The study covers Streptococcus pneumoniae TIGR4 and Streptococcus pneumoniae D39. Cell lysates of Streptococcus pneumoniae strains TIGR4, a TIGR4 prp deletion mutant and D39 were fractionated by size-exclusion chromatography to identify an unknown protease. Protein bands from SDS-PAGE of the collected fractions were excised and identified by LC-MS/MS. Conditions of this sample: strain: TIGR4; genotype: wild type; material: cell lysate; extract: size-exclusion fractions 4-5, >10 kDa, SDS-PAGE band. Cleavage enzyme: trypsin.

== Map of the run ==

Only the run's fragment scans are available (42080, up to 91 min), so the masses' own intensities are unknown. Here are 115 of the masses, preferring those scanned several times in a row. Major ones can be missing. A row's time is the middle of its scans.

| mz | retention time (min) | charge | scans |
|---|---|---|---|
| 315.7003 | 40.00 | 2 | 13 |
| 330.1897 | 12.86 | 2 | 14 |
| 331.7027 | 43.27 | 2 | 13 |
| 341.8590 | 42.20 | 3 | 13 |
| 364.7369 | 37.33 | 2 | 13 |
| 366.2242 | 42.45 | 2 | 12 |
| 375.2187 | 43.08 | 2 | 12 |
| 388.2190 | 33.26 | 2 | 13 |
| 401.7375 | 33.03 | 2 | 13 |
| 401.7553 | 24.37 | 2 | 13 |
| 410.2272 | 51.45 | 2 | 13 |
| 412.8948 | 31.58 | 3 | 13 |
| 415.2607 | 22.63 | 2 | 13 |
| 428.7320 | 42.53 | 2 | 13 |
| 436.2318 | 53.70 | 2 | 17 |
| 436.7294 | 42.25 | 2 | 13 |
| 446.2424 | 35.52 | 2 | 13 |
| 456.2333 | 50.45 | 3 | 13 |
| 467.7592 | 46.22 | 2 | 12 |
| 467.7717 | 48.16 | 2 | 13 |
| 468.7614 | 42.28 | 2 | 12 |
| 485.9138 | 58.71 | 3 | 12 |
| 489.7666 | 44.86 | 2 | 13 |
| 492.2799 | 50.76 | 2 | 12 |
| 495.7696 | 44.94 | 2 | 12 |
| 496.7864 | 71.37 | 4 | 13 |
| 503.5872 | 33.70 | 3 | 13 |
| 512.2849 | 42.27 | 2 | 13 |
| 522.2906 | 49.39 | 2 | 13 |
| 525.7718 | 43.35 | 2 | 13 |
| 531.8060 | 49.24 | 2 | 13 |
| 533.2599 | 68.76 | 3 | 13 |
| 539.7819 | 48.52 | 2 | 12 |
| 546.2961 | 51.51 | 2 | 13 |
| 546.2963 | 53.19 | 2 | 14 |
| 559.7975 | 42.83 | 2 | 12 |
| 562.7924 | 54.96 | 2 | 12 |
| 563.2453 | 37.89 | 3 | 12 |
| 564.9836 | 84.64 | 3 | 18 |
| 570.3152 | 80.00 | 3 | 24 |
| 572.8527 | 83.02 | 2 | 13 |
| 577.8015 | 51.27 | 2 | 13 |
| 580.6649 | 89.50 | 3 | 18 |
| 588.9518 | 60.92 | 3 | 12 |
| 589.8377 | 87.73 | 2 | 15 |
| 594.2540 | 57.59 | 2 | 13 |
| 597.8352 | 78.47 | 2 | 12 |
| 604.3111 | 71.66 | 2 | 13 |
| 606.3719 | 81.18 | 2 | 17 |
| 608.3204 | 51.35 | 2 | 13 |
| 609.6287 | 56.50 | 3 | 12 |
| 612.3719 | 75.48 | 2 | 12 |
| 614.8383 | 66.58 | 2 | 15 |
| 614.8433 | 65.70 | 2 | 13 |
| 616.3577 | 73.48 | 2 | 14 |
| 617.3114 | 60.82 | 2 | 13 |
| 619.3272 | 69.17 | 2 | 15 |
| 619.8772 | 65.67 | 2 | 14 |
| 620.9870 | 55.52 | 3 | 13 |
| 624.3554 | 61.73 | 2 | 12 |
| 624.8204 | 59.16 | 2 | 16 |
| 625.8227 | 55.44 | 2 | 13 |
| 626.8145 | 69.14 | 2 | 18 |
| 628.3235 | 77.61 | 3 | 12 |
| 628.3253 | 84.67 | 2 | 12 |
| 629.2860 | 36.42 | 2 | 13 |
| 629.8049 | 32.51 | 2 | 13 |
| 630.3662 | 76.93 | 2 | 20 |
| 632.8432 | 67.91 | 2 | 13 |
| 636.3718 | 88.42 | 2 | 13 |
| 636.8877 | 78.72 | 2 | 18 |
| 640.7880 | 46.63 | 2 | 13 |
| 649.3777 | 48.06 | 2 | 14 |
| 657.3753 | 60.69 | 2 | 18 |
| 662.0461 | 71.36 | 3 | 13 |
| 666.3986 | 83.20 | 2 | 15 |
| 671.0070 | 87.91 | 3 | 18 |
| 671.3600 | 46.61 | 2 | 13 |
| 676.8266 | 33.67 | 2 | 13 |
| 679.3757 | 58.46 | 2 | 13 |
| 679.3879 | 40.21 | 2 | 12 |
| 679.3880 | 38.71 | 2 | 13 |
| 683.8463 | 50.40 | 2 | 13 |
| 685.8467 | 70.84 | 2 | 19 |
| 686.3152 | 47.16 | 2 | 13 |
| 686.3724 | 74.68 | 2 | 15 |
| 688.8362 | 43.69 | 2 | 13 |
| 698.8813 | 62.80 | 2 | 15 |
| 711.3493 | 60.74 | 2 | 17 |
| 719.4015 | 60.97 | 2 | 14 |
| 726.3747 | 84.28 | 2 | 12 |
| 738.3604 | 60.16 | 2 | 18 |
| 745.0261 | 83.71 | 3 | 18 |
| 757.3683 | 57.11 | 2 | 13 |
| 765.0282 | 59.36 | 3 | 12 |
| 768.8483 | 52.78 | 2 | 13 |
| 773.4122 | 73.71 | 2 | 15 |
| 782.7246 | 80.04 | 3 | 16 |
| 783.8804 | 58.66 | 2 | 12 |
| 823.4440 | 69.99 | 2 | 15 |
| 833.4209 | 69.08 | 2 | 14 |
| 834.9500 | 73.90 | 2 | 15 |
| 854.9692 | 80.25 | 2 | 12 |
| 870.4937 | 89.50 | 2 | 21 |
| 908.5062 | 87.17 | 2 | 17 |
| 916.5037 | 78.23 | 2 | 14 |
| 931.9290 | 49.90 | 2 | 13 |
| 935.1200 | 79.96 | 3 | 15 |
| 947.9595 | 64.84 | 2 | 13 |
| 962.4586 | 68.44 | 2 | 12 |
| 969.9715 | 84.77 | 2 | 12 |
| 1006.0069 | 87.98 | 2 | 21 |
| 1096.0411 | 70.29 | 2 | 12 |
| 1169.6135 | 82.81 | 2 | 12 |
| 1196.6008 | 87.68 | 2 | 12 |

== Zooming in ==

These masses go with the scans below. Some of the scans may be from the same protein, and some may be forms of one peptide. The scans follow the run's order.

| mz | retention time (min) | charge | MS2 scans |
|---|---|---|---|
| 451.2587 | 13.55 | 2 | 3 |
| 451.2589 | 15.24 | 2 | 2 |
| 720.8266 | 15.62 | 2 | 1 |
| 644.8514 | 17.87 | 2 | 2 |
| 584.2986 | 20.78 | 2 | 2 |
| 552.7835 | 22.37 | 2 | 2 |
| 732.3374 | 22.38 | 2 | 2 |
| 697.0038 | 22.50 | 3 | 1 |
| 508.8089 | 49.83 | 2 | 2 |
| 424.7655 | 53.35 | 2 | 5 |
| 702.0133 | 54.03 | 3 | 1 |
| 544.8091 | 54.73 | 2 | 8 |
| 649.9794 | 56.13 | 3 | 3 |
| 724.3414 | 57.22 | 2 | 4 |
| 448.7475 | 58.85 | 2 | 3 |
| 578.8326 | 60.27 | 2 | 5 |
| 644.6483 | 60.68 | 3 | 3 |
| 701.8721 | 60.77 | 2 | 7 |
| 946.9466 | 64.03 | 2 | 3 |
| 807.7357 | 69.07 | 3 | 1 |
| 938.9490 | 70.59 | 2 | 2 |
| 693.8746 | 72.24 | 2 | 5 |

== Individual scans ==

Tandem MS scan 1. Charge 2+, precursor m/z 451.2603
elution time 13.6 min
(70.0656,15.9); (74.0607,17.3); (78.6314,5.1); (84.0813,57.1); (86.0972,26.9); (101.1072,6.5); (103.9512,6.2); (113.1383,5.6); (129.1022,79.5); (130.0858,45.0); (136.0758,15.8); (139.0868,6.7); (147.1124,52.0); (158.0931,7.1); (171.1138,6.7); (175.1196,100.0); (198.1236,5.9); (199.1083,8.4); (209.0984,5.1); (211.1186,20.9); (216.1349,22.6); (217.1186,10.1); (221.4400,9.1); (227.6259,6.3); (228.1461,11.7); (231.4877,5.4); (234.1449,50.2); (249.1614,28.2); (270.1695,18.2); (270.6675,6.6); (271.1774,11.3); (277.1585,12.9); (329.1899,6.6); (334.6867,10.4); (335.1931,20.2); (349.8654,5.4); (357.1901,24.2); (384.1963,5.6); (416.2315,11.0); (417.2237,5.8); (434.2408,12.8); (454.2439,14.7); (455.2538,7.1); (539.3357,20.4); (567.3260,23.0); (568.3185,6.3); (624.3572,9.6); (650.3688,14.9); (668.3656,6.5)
Putative peptide: AREPITSK - 99%
Source protein: Ribose-phosphate pyrophosphokinase 1 (prs1, P65239)
Peak assignments: 70.0656 is immonium P | 74.0607 is immonium T | 84.0813 is immonium K-NH3 | 86.0972 is immonium L/I | 101.1072 is immonium K | 129.1022 is y1-H2O | 130.0858 is y1-NH3 | 147.1124 is y1 | 211.1186 is b2-NH3 | 216.1349 is y2-H2O | 217.1186 is y2-NH3 | 227.6259 is b4++ | 228.1461 is b2 | 234.1449 is y2 | 329.1899 is a3 | 334.6867 is b6++ | 335.1931 is y3 | 357.1901 is b3 | 454.2439 is b4 | 567.3260 is b5 | 650.3688 is b6-H2O | 668.3656 is b6

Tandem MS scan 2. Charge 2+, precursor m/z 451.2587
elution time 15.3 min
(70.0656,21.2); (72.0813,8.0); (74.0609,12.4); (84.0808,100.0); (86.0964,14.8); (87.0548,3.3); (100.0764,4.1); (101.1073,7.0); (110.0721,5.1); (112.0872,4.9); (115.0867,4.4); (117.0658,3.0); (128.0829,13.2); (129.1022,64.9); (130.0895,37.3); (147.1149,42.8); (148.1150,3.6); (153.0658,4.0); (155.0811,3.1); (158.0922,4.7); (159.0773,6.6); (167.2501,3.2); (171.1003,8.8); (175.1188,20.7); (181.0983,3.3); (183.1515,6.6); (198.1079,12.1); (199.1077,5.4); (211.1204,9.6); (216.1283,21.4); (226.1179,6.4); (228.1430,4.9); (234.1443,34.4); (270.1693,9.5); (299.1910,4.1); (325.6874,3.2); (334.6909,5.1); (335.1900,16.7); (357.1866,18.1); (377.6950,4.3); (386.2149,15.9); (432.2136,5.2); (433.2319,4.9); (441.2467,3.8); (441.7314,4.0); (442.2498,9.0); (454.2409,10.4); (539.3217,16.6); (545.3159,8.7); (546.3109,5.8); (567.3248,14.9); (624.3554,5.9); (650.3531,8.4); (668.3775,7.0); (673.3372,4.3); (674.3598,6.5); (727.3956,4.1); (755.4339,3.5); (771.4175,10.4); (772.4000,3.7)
The same precursor as scan 1, but 2 min later. Shared peaks include that scan's b3, b4, b5, b6, b6++, y1, y2 and y3.
Putative peptide: AREPITSK - 99%
Source protein: Ribose-phosphate pyrophosphokinase 1 (prs1, P65239)
Peak assignments: 70.0656 is immonium P | 74.0609 is immonium T | 84.0808 is immonium K-NH3 | 86.0964 is immonium L/I | 101.1073 is immonium K | 112.0872 is immonium R-NH3 | 129.1022 is y1-H2O | 147.1149 is y1 | 211.1204 is b2-NH3 | 216.1283 is y4-NH3++ | 228.1430 is b2 | 234.1443 is y2 | 325.6874 is b6-H2O++ | 334.6909 is b6++ | 335.1900 is y3 | 357.1866 is b3 | 442.2498 is parent-H2O++ | 454.2409 is b4 | 567.3248 is b5 | 650.3531 is b6-H2O | 668.3775 is b6 | 674.3598 is y6

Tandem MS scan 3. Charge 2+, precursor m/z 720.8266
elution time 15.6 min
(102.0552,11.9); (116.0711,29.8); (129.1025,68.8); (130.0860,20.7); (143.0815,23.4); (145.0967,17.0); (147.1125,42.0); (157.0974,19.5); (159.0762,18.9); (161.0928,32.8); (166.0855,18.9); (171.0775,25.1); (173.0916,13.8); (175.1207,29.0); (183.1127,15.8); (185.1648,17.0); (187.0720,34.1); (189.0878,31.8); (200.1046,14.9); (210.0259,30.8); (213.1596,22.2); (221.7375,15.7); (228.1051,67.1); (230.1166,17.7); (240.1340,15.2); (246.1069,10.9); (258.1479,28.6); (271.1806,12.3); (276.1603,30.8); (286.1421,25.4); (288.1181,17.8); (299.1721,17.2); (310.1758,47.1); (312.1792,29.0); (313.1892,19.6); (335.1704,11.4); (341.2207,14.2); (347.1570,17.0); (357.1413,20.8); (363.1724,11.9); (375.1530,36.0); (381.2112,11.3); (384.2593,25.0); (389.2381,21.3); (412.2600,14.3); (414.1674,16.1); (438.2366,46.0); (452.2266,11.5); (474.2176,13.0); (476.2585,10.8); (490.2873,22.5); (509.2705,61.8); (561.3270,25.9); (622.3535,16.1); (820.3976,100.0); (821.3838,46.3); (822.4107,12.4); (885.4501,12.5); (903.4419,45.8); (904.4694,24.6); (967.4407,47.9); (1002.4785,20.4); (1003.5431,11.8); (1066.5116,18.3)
Putative peptide: STGEVM(ox)GSDATLEK - 99%
Source protein: Carbamoyl phosphate synthase large chain (carB, Q04K48)
Peak assignments: 102.0552 is immonium E | 129.1025 is y1-H2O | 130.0860 is y1-NH3 | 147.1125 is y1 | 161.0928 is a2 | 171.0775 is b2-H2O | 189.0878 is b2 | 246.1069 is b3 | 258.1479 is y2-H2O | 276.1603 is y2 | 286.1421 is int(GEV) | 288.1181 is int(TGE) | 347.1570 is a4 | 357.1413 is b4-H2O | 375.1530 is b4 | 389.2381 is y3 | 474.2176 is b5 | 490.2873 is y4 | 561.3270 is y5 | 820.3976 is y8 | 903.4419 is y9-CH4SO | 967.4407 is y9 | 1066.5116 is y10

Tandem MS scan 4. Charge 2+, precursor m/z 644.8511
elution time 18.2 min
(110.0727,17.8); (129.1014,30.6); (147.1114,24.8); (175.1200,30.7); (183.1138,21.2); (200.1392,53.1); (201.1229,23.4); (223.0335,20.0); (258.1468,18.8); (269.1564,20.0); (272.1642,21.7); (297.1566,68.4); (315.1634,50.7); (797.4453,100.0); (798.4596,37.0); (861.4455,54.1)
Putative peptide: VTNIPM(ox)AQVATK - 90%
Source protein: Carbamoyl phosphate synthase large chain (carB, Q04K48)
Peak assignments: 129.1014 is y1-H2O | 147.1114 is y1 | 183.1138 is b2-H2O | 201.1229 is b2 | 297.1566 is b3-H2O | 315.1634 is b3 | 861.4455 is y8

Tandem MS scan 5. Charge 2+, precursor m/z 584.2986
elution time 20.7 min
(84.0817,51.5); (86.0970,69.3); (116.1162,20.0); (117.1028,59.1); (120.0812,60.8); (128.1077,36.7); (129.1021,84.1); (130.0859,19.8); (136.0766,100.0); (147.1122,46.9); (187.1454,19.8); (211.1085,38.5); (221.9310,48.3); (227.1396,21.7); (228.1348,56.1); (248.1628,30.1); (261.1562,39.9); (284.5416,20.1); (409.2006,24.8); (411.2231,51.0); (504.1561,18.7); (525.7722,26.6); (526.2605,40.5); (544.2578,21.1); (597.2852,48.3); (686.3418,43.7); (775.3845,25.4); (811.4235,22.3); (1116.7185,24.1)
Putative peptide: VQETIADYTK - 99%
Source protein: Carbamoyl phosphate synthase large chain (carB, Q04K48)
Peak assignments: 84.0817 is immonium K-NH3 | 86.0970 is immonium L/I | 129.1021 is y1-H2O | 130.0859 is y1-NH3 | 136.0766 is immonium Y | 147.1122 is y1 | 211.1085 is b2-NH3 | 228.1348 is b2 | 248.1628 is y2 | 411.2231 is y3 | 526.2605 is y4 | 597.2852 is y5 | 811.4235 is y7

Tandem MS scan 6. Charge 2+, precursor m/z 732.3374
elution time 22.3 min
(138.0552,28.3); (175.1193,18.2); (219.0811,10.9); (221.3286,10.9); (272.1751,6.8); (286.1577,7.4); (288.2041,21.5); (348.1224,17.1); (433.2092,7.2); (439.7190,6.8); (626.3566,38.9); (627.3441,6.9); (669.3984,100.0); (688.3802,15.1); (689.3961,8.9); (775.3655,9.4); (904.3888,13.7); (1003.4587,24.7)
Putative peptide: AM(ox)EIVENEEDLR - 99%
Source protein: Carbamoyl phosphate synthase large chain (carB, Q04K48)
Peak assignments: 175.1193 is y1 | 219.0811 is b2 | 288.2041 is y2 | 348.1224 is b3 | 775.3655 is y6 | 904.3888 is y7 | 1003.4587 is y8

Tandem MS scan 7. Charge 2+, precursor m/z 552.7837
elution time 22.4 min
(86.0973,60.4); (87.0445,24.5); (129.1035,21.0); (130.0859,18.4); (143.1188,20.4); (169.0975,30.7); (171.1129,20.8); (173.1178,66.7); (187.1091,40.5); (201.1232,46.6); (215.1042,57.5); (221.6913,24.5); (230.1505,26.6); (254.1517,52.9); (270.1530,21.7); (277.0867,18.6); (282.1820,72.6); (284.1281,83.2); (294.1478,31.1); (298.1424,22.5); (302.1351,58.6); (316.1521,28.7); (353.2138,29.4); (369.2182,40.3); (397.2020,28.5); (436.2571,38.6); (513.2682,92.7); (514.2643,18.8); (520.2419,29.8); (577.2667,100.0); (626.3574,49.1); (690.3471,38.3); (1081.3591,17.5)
Putative peptide: VDSLLGPEM(ox)K - 99%
Source protein: Carbamoyl phosphate synthase large chain (carB, Q04K48)
Peak assignments: 86.0973 is immonium L/I | 129.1035 is y1-H2O | 130.0859 is y1-NH3 | 143.1188 is int(LG-CO) | 171.1129 is int(LG) | 187.1091 is a2 | 201.1232 is int(SL) | 215.1042 is b2 | 230.1505 is y2-CH4SO | 277.0867 is int(EM(ox)) | 284.1281 is b3-H2O | 294.1478 is y2 | 298.1424 is int(DSL-H2O) | 302.1351 is b3 | 316.1521 is int(DSL) | 397.2020 is b4-H2O | 513.2682 is y5-CH4SO | 520.2419 is y4 | 577.2667 is y5 | 690.3471 is y6

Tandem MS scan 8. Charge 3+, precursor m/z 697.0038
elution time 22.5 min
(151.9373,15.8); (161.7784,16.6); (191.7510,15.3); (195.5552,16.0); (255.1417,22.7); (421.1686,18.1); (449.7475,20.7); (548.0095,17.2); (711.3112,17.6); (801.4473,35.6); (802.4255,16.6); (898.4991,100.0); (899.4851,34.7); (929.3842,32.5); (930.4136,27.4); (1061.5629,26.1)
Putative peptide: AGVHSGDSM(ox)AVYPPQTLSQK - 90%
Source protein: Carbamoyl phosphate synthase large chain (carB, Q04K48)
Peak assignments: 449.7475 is y8++ | 711.3112 is b8 | 801.4473 is y7 | 898.4991 is y8 | 929.3842 is b10 | 1061.5629 is y9

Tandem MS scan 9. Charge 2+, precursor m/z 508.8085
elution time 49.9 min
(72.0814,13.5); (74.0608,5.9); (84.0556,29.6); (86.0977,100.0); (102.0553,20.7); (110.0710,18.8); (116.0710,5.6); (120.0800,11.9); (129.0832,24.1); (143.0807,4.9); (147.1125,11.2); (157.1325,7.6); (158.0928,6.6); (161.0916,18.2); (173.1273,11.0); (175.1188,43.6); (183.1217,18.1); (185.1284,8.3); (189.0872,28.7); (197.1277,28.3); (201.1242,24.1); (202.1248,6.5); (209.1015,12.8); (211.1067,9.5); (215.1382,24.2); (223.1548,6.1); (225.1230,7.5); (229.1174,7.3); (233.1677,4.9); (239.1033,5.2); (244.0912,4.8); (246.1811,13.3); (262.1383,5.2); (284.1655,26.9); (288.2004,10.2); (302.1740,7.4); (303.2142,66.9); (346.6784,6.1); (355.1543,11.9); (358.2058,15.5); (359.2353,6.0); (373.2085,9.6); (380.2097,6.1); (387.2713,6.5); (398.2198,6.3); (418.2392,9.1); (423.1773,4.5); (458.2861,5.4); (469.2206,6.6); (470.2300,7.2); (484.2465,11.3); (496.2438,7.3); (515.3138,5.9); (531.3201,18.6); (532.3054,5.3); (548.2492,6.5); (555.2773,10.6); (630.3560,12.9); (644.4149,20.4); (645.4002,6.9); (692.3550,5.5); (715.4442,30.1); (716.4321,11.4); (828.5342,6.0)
Putative peptide: TSIAIIDKR - 99%
Source protein: Ribose-phosphate pyrophosphokinase 1 (prs1, P65239)
Peak assignments: 74.0608 is a1 | 86.0977 is immonium L/I | 157.1325 is int(IA-CO) | 158.0928 is y1-NH3 | 161.0916 is a2 | 173.1273 is int(SI-CO) | 175.1188 is y1 | 185.1284 is int(IA) | 189.0872 is b2 | 201.1242 is int(SI) | 229.1174 is int(ID) | 284.1655 is b3-H2O | 302.1740 is b3 | 303.2142 is y2 | 373.2085 is b4 | 418.2392 is y3 | 458.2861 is y8++ | 531.3201 is y4 | 644.4149 is y5 | 715.4442 is y6 | 828.5342 is y7

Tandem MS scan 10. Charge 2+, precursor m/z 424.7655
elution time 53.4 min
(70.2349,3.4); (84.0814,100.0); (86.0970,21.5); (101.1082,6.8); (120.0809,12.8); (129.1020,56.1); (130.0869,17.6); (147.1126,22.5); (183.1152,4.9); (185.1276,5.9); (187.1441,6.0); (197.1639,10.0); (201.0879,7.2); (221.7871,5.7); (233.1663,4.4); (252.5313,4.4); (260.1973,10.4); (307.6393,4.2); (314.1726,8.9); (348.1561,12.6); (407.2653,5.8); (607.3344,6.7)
Putative peptide: KLAEFLK - 85%; none of these - 15%
Source protein: Ribose-phosphate pyrophosphokinase 1 (prs1, P65239)
Peak assignments: 84.0814 is immonium K-NH3 | 86.0970 is immonium L/I | 101.1082 is a1 | 120.0809 is immonium F | 129.1020 is y1-H2O | 130.0869 is y1-NH3 | 147.1126 is y1 | 260.1973 is y2 | 314.1726 is int(LAE) | 348.1561 is int(AEF) | 407.2653 is y3 | 607.3344 is y5

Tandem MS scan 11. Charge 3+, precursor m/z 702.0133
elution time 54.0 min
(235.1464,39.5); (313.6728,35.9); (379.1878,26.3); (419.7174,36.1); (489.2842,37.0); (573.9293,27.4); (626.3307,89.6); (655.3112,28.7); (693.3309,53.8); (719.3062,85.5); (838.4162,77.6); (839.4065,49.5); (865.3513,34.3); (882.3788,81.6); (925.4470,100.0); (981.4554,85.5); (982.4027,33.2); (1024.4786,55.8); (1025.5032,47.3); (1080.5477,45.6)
Putative peptide: RGM(ox)VGSDYVVVSPDHGGVTR - 90%
Source protein: Ribose-phosphate pyrophosphokinase 1 (prs1, P65239)
Peak assignments: 313.6728 is y6++ | 419.7174 is y8++ | 489.2842 is y5 | 626.3307 is y6 | 719.3062 is b7 | 838.4162 is y8 | 865.3513 is b8-NH3 | 882.3788 is b8 | 925.4470 is y9 | 981.4554 is b9

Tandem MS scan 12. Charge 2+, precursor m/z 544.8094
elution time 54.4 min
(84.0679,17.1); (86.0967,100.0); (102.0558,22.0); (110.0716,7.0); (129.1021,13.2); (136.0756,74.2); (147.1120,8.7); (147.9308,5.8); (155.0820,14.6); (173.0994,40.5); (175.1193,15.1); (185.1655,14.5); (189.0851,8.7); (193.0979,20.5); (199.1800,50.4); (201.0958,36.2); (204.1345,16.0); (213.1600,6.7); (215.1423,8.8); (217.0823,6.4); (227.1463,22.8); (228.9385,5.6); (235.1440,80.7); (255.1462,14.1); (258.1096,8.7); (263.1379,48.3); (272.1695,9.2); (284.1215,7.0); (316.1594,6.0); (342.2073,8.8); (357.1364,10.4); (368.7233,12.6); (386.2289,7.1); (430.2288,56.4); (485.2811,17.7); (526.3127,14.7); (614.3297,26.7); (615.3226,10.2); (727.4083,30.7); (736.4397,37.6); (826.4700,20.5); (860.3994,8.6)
Putative peptide: VYVIEVNPR - 99%
Source protein: Carbamoyl phosphate synthase large chain (carB, Q04K48)
Peak assignments: 86.0967 is immonium L/I | 102.0558 is immonium E | 136.0756 is immonium Y | 175.1193 is y1 | 185.1655 is int(VI-CO) | 213.1600 is int(VI) | 235.1440 is a2 | 255.1462 is y2-NH3 | 263.1379 is b2 | 272.1695 is y2 | 485.2811 is y4 | 614.3297 is y5 | 727.4083 is y6 | 826.4700 is y7

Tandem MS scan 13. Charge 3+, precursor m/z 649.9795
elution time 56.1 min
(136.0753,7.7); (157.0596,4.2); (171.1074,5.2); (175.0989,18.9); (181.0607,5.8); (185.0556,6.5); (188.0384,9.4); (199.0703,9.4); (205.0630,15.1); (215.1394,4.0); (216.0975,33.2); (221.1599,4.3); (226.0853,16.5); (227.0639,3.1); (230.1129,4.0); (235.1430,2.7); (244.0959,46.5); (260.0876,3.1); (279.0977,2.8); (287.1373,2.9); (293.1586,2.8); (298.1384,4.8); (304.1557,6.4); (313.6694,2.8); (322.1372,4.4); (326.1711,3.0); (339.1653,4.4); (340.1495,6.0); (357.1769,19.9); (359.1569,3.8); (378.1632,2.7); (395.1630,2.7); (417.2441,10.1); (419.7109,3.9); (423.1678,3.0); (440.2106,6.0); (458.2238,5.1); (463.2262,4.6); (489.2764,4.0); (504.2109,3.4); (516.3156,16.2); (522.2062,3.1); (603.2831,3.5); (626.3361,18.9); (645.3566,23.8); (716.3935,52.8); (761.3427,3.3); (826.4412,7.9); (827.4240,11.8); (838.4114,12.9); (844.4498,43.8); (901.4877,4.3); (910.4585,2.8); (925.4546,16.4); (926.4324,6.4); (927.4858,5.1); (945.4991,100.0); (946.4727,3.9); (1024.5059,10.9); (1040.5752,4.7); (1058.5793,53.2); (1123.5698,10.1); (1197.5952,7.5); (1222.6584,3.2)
Relative to scan 11, this peptide measures about 156.10 Da lighter. The peaks in common include scan 11's y5, y6, y6++, y8, y8++ and y9.
Putative peptide: GM(ox)VGSDYVVVSPDHGGVTR - 90%
Source protein: Ribose-phosphate pyrophosphokinase 1 (prs1, P65239)
Peak assignments: 136.0753 is immonium Y | 205.0630 is b2 | 313.6694 is y6++ | 419.7109 is y8++ | 463.2262 is y9++ | 489.2764 is y5 | 626.3361 is y6 | 761.3427 is b8-CH4SO | 838.4114 is y8 | 925.4546 is y9 | 1024.5059 is y10 | 1123.5698 is y11 | 1222.6584 is y12

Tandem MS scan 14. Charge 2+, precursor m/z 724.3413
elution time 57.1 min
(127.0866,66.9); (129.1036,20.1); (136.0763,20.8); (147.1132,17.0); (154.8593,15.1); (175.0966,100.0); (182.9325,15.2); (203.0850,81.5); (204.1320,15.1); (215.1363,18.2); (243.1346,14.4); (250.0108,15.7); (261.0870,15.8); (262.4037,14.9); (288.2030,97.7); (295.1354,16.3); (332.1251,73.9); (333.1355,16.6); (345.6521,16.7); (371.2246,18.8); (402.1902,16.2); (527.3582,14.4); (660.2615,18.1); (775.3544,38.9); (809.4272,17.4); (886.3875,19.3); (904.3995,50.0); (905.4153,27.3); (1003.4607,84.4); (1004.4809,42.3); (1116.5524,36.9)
Relative to scan 6, the neutral mass is about 15.99 Da lighter. The peaks in common include scan 6's y2, y6, y7 and y8. Moved by the same mass: that scan's b2 to 203.0850, b3 to 332.1251.
Putative peptide: AMEIVENEEDLR - 99%
Source protein: Carbamoyl phosphate synthase large chain (carB, Q04K48)
Peak assignments: 203.0850 is b2 | 243.1346 is int(EI) | 288.2030 is y2 | 332.1251 is b3 | 775.3544 is y6 | 886.3875 is y7-H2O | 904.3995 is y7 | 1003.4607 is y8 | 1116.5524 is y9

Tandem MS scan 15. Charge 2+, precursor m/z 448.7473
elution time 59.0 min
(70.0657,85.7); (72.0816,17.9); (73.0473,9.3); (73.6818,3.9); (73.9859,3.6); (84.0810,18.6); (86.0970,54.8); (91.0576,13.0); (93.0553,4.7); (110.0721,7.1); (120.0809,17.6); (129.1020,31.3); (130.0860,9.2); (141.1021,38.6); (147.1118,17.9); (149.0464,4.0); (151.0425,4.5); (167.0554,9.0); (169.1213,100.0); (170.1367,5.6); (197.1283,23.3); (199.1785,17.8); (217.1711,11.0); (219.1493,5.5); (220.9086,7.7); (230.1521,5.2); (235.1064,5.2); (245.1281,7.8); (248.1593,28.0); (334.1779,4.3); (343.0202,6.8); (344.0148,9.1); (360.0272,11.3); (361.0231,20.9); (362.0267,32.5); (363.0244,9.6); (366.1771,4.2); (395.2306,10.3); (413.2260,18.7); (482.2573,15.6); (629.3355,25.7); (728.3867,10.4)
Putative peptide: APVFSFTK - 99%
Source protein: Carbamoyl phosphate synthase large chain (carB, Q04K48)
Peak assignments: 70.0657 is immonium P | 72.0816 is immonium V | 84.0810 is immonium K-NH3 | 120.0809 is immonium F | 129.1020 is y1-H2O | 130.0860 is y1-NH3 | 141.1021 is a2 | 147.1118 is y1 | 197.1283 is int(PV) | 230.1521 is y2-H2O | 235.1064 is int(FS) | 248.1593 is y2 | 395.2306 is y3 | 413.2260 is y7++ | 482.2573 is y4 | 728.3867 is y6

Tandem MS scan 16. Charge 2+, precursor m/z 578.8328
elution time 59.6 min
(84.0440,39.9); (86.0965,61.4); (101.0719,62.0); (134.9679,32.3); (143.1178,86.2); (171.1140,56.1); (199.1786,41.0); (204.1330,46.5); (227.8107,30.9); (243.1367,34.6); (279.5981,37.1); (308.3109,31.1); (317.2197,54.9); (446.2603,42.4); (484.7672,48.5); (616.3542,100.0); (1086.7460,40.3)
Putative peptide: VAQEIGIELGK - 99%
Source protein: Ribose-phosphate pyrophosphokinase 1 (prs1, P65239)
Peak assignments: 84.0440 is immonium E-H2O | 86.0965 is immonium L/I | 101.0719 is immonium Q | 143.1178 is a2 | 171.1140 is b2 | 204.1330 is y2 | 317.2197 is y3 | 446.2603 is y4 | 484.7672 is y9-H2O++ | 616.3542 is y6

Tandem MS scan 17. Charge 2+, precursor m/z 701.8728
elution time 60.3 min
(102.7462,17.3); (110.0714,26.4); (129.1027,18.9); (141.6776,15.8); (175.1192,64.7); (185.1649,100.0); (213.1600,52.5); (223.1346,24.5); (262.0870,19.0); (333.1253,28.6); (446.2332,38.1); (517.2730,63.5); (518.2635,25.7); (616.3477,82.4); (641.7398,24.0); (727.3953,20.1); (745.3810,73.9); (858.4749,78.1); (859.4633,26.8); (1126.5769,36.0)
Putative peptide: LVANM(ox)LEVAGVDR - 99%
Source protein: Ribose-phosphate pyrophosphokinase 1 (prs1, P65239)
Peak assignments: 175.1192 is y1 | 185.1649 is a2 | 213.1600 is b2 | 262.0870 is int(NM(ox)) | 333.1253 is int(ANM(ox)) | 446.2332 is y4 | 517.2730 is y5 | 616.3477 is y6 | 745.3810 is y7 | 858.4749 is y8

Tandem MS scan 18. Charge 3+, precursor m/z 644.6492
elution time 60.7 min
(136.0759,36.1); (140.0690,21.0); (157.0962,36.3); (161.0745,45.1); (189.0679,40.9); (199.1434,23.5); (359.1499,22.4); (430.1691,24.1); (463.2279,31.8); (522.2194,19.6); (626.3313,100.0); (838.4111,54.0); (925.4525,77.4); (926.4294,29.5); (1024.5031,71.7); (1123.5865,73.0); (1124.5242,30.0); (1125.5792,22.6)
Against scan 13, this peptide measures about 15.99 Da lighter. Recurring here: that scan's y6, y8, y9, y9++, y10 and y11. Shifted by that mass: that scan's b2 to 189.0679.
Putative peptide: GMVGSDYVVVSPDHGGVTR - 90%
Source protein: Ribose-phosphate pyrophosphokinase 1 (prs1, P65239)
Peak assignments: 136.0759 is immonium Y | 157.0962 is int(VG) | 161.0745 is a2 | 189.0679 is b2 | 199.1434 is int(VV) | 463.2279 is y9++ | 626.3313 is y6 | 838.4111 is y8 | 925.4525 is y9 | 1024.5031 is y10 | 1123.5865 is y11

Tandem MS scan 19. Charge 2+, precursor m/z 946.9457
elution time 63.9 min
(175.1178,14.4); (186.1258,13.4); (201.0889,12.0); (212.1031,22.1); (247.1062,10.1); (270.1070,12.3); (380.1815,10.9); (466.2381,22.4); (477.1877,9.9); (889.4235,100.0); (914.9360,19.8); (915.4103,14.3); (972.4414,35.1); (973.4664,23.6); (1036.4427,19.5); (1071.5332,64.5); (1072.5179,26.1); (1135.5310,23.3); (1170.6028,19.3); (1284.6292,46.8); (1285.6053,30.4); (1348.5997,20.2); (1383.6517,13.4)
Putative peptide: ASAESVNVVM(ox)PYYGYAR - 90%
Source protein: Ribose-phosphate pyrophosphokinase 1 (prs1, P65239)
Peak assignments: 175.1178 is y1 | 212.1031 is b3-H2O | 466.2381 is y4 | 889.4235 is y7 | 914.9360 is parent-CH4SO++ | 1036.4427 is y8 | 1135.5310 is y9 | 1284.6292 is y11-CH4SO

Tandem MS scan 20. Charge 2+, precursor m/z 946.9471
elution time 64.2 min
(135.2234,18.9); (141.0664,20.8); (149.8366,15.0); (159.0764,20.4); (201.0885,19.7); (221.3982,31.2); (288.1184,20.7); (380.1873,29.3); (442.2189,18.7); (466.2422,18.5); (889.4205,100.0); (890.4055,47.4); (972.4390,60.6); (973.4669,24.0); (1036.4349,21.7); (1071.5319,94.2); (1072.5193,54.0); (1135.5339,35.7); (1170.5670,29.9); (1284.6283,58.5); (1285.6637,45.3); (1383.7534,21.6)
The same precursor as scan 19 and at about the same time. Shared peaks include that scan's y4, y7 and y9.
Putative peptide: ASAESVNVVM(ox)PYYGYAR - 90%
Source protein: Ribose-phosphate pyrophosphokinase 1 (prs1, P65239)
Peak assignments: 141.0664 is b2-H2O | 159.0764 is b2 | 288.1184 is int(SAE) | 466.2422 is y4 | 889.4205 is y7 | 1071.5319 is y9-CH4SO | 1135.5339 is y9

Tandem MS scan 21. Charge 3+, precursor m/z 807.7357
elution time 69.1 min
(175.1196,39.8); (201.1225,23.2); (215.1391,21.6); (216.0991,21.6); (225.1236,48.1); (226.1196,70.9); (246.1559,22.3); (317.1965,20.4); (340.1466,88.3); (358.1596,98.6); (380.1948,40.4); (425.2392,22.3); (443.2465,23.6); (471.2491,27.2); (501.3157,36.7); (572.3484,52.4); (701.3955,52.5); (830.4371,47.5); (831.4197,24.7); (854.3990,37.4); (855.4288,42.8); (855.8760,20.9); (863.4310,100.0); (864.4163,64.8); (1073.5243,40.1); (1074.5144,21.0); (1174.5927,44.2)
Putative peptide: ELDIPQPPGQTATNEEEAALAAR - 99%
Source protein: Carbamoyl phosphate synthase large chain (carB, Q04K48)
Peak assignments: 175.1196 is y1 | 215.1391 is a2 | 216.0991 is int(TN) | 225.1236 is b2-H2O | 226.1196 is int(PQ) | 246.1559 is y2 | 317.1965 is y3 | 340.1466 is b3-H2O | 358.1596 is b3 | 380.1948 is int(QPPG) | 471.2491 is b4 | 501.3157 is y5 | 572.3484 is y6 | 701.3955 is y7 | 830.4371 is y8 | 863.4310 is y17++ | 1073.5243 is y10 | 1174.5927 is y11

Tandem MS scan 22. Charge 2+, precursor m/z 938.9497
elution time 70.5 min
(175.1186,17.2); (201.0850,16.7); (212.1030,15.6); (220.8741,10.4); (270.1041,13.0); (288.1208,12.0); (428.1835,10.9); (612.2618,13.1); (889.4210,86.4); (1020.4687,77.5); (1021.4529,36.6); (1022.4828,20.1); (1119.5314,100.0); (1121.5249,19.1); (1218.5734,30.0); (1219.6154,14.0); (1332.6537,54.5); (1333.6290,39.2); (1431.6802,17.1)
Compared with scan 19, the neutral mass is about 15.99 Da lighter. Shared peaks include scan 19's y1 and y7. Moved by the same mass: scan 19's y8 to 1020.4687, y9 to 1119.5314.
Putative peptide: ASAESVNVVMPYYGYAR - 90%
Source protein: Ribose-phosphate pyrophosphokinase 1 (prs1, P65239)
Peak assignments: 175.1186 is y1 | 212.1030 is b3-H2O | 288.1208 is int(SAE) | 428.1835 is b5-H2O | 889.4210 is y7 | 1020.4687 is y8 | 1119.5314 is y9 | 1218.5734 is y10 | 1332.6537 is y11

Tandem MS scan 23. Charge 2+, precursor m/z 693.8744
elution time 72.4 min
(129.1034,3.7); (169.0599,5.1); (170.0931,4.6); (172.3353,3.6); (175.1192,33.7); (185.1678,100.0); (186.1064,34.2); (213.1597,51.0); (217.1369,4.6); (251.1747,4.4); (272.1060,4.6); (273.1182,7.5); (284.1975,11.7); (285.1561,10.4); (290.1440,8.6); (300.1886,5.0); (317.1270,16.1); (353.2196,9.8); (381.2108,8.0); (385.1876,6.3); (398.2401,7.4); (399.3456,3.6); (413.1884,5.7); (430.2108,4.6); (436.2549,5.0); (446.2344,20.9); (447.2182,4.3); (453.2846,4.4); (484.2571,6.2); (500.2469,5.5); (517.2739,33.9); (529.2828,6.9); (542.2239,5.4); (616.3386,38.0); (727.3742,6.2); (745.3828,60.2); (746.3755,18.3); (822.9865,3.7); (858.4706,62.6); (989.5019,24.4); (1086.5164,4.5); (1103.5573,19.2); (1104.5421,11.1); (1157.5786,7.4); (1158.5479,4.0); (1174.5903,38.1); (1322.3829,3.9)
Against scan 17, this peptide measures about 16.00 Da lighter. The peaks in common include scan 17's b2, y1, y4, y5, y6, y7 and y8.
Putative peptide: LVANMLEVAGVDR - 99%
Source protein: Ribose-phosphate pyrophosphokinase 1 (prs1, P65239)
Peak assignments: 175.1192 is y1 | 185.1678 is a2 | 213.1597 is b2 | 273.1182 is y2-NH3 | 284.1975 is b3 | 285.1561 is int(VAN) | 290.1440 is y2 | 317.1270 is int(ANM) | 381.2108 is b4-NH3 | 398.2401 is b4 | 430.2108 is int(ANML) | 446.2344 is y4 | 500.2469 is y5-NH3 | 517.2739 is y5 | 529.2828 is b5 | 616.3386 is y6 | 727.3742 is y7-H2O | 745.3828 is y7 | 858.4706 is y8 | 989.5019 is y9 | 1086.5164 is y10-NH3 | 1103.5573 is y10 | 1157.5786 is y11-NH3 | 1174.5903 is y11

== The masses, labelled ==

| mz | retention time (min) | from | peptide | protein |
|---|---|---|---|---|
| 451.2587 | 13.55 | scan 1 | AREPITSK | prs1 |
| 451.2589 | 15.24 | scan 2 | AREPITSK | prs1 |
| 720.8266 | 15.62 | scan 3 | STGEVM(ox)GSDATLEK | carB |
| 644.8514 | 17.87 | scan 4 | VTNIPM(ox)AQVATK | carB |
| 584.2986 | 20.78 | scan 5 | VQETIADYTK | carB |
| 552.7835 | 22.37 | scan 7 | VDSLLGPEM(ox)K | carB |
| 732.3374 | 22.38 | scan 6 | AM(ox)EIVENEEDLR | carB |
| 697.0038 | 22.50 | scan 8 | AGVHSGDSM(ox)AVYPPQTLSQK | carB |
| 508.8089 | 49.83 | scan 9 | TSIAIIDKR | prs1 |
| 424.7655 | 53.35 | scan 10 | KLAEFLK | prs1 |
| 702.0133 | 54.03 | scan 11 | RGM(ox)VGSDYVVVSPDHGGVTR | prs1 |
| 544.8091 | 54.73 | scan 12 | VYVIEVNPR | carB |
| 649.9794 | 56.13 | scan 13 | GM(ox)VGSDYVVVSPDHGGVTR | prs1 |
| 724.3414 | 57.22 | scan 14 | AMEIVENEEDLR | carB |
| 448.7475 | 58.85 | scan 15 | APVFSFTK | carB |
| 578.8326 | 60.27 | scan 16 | VAQEIGIELGK | prs1 |
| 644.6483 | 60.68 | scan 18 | GMVGSDYVVVSPDHGGVTR | prs1 |
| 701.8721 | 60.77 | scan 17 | LVANM(ox)LEVAGVDR | prs1 |
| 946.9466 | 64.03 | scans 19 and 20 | ASAESVNVVM(ox)PYYGYAR | prs1 |
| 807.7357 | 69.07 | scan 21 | ELDIPQPPGQTATNEEEAALAAR | carB |
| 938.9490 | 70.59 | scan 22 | ASAESVNVVMPYYGYAR | prs1 |
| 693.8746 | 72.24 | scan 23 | LVANMLEVAGVDR | prs1 |

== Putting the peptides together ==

- Scans 1, 2, 9, 10, 11, 13, 16, 17, 18, 19, 20, 22 and 23: 8 peptides of Ribose-phosphate pyrophosphokinase 1 (prs1, P65239). These scans cover residues 21-31, 82-98, 105-125, 160-179 and 182-197 of its 322 residues.
- Scans 3, 4, 5, 6, 7, 8, 12, 14, 15 and 21: 9 peptides of Carbamoyl phosphate synthase large chain (carB, Q04K48). These scans cover residues 676-698, 716-727, 776-805, 828-836, 847-858, 885-892 and 896-919 of its 1058 residues.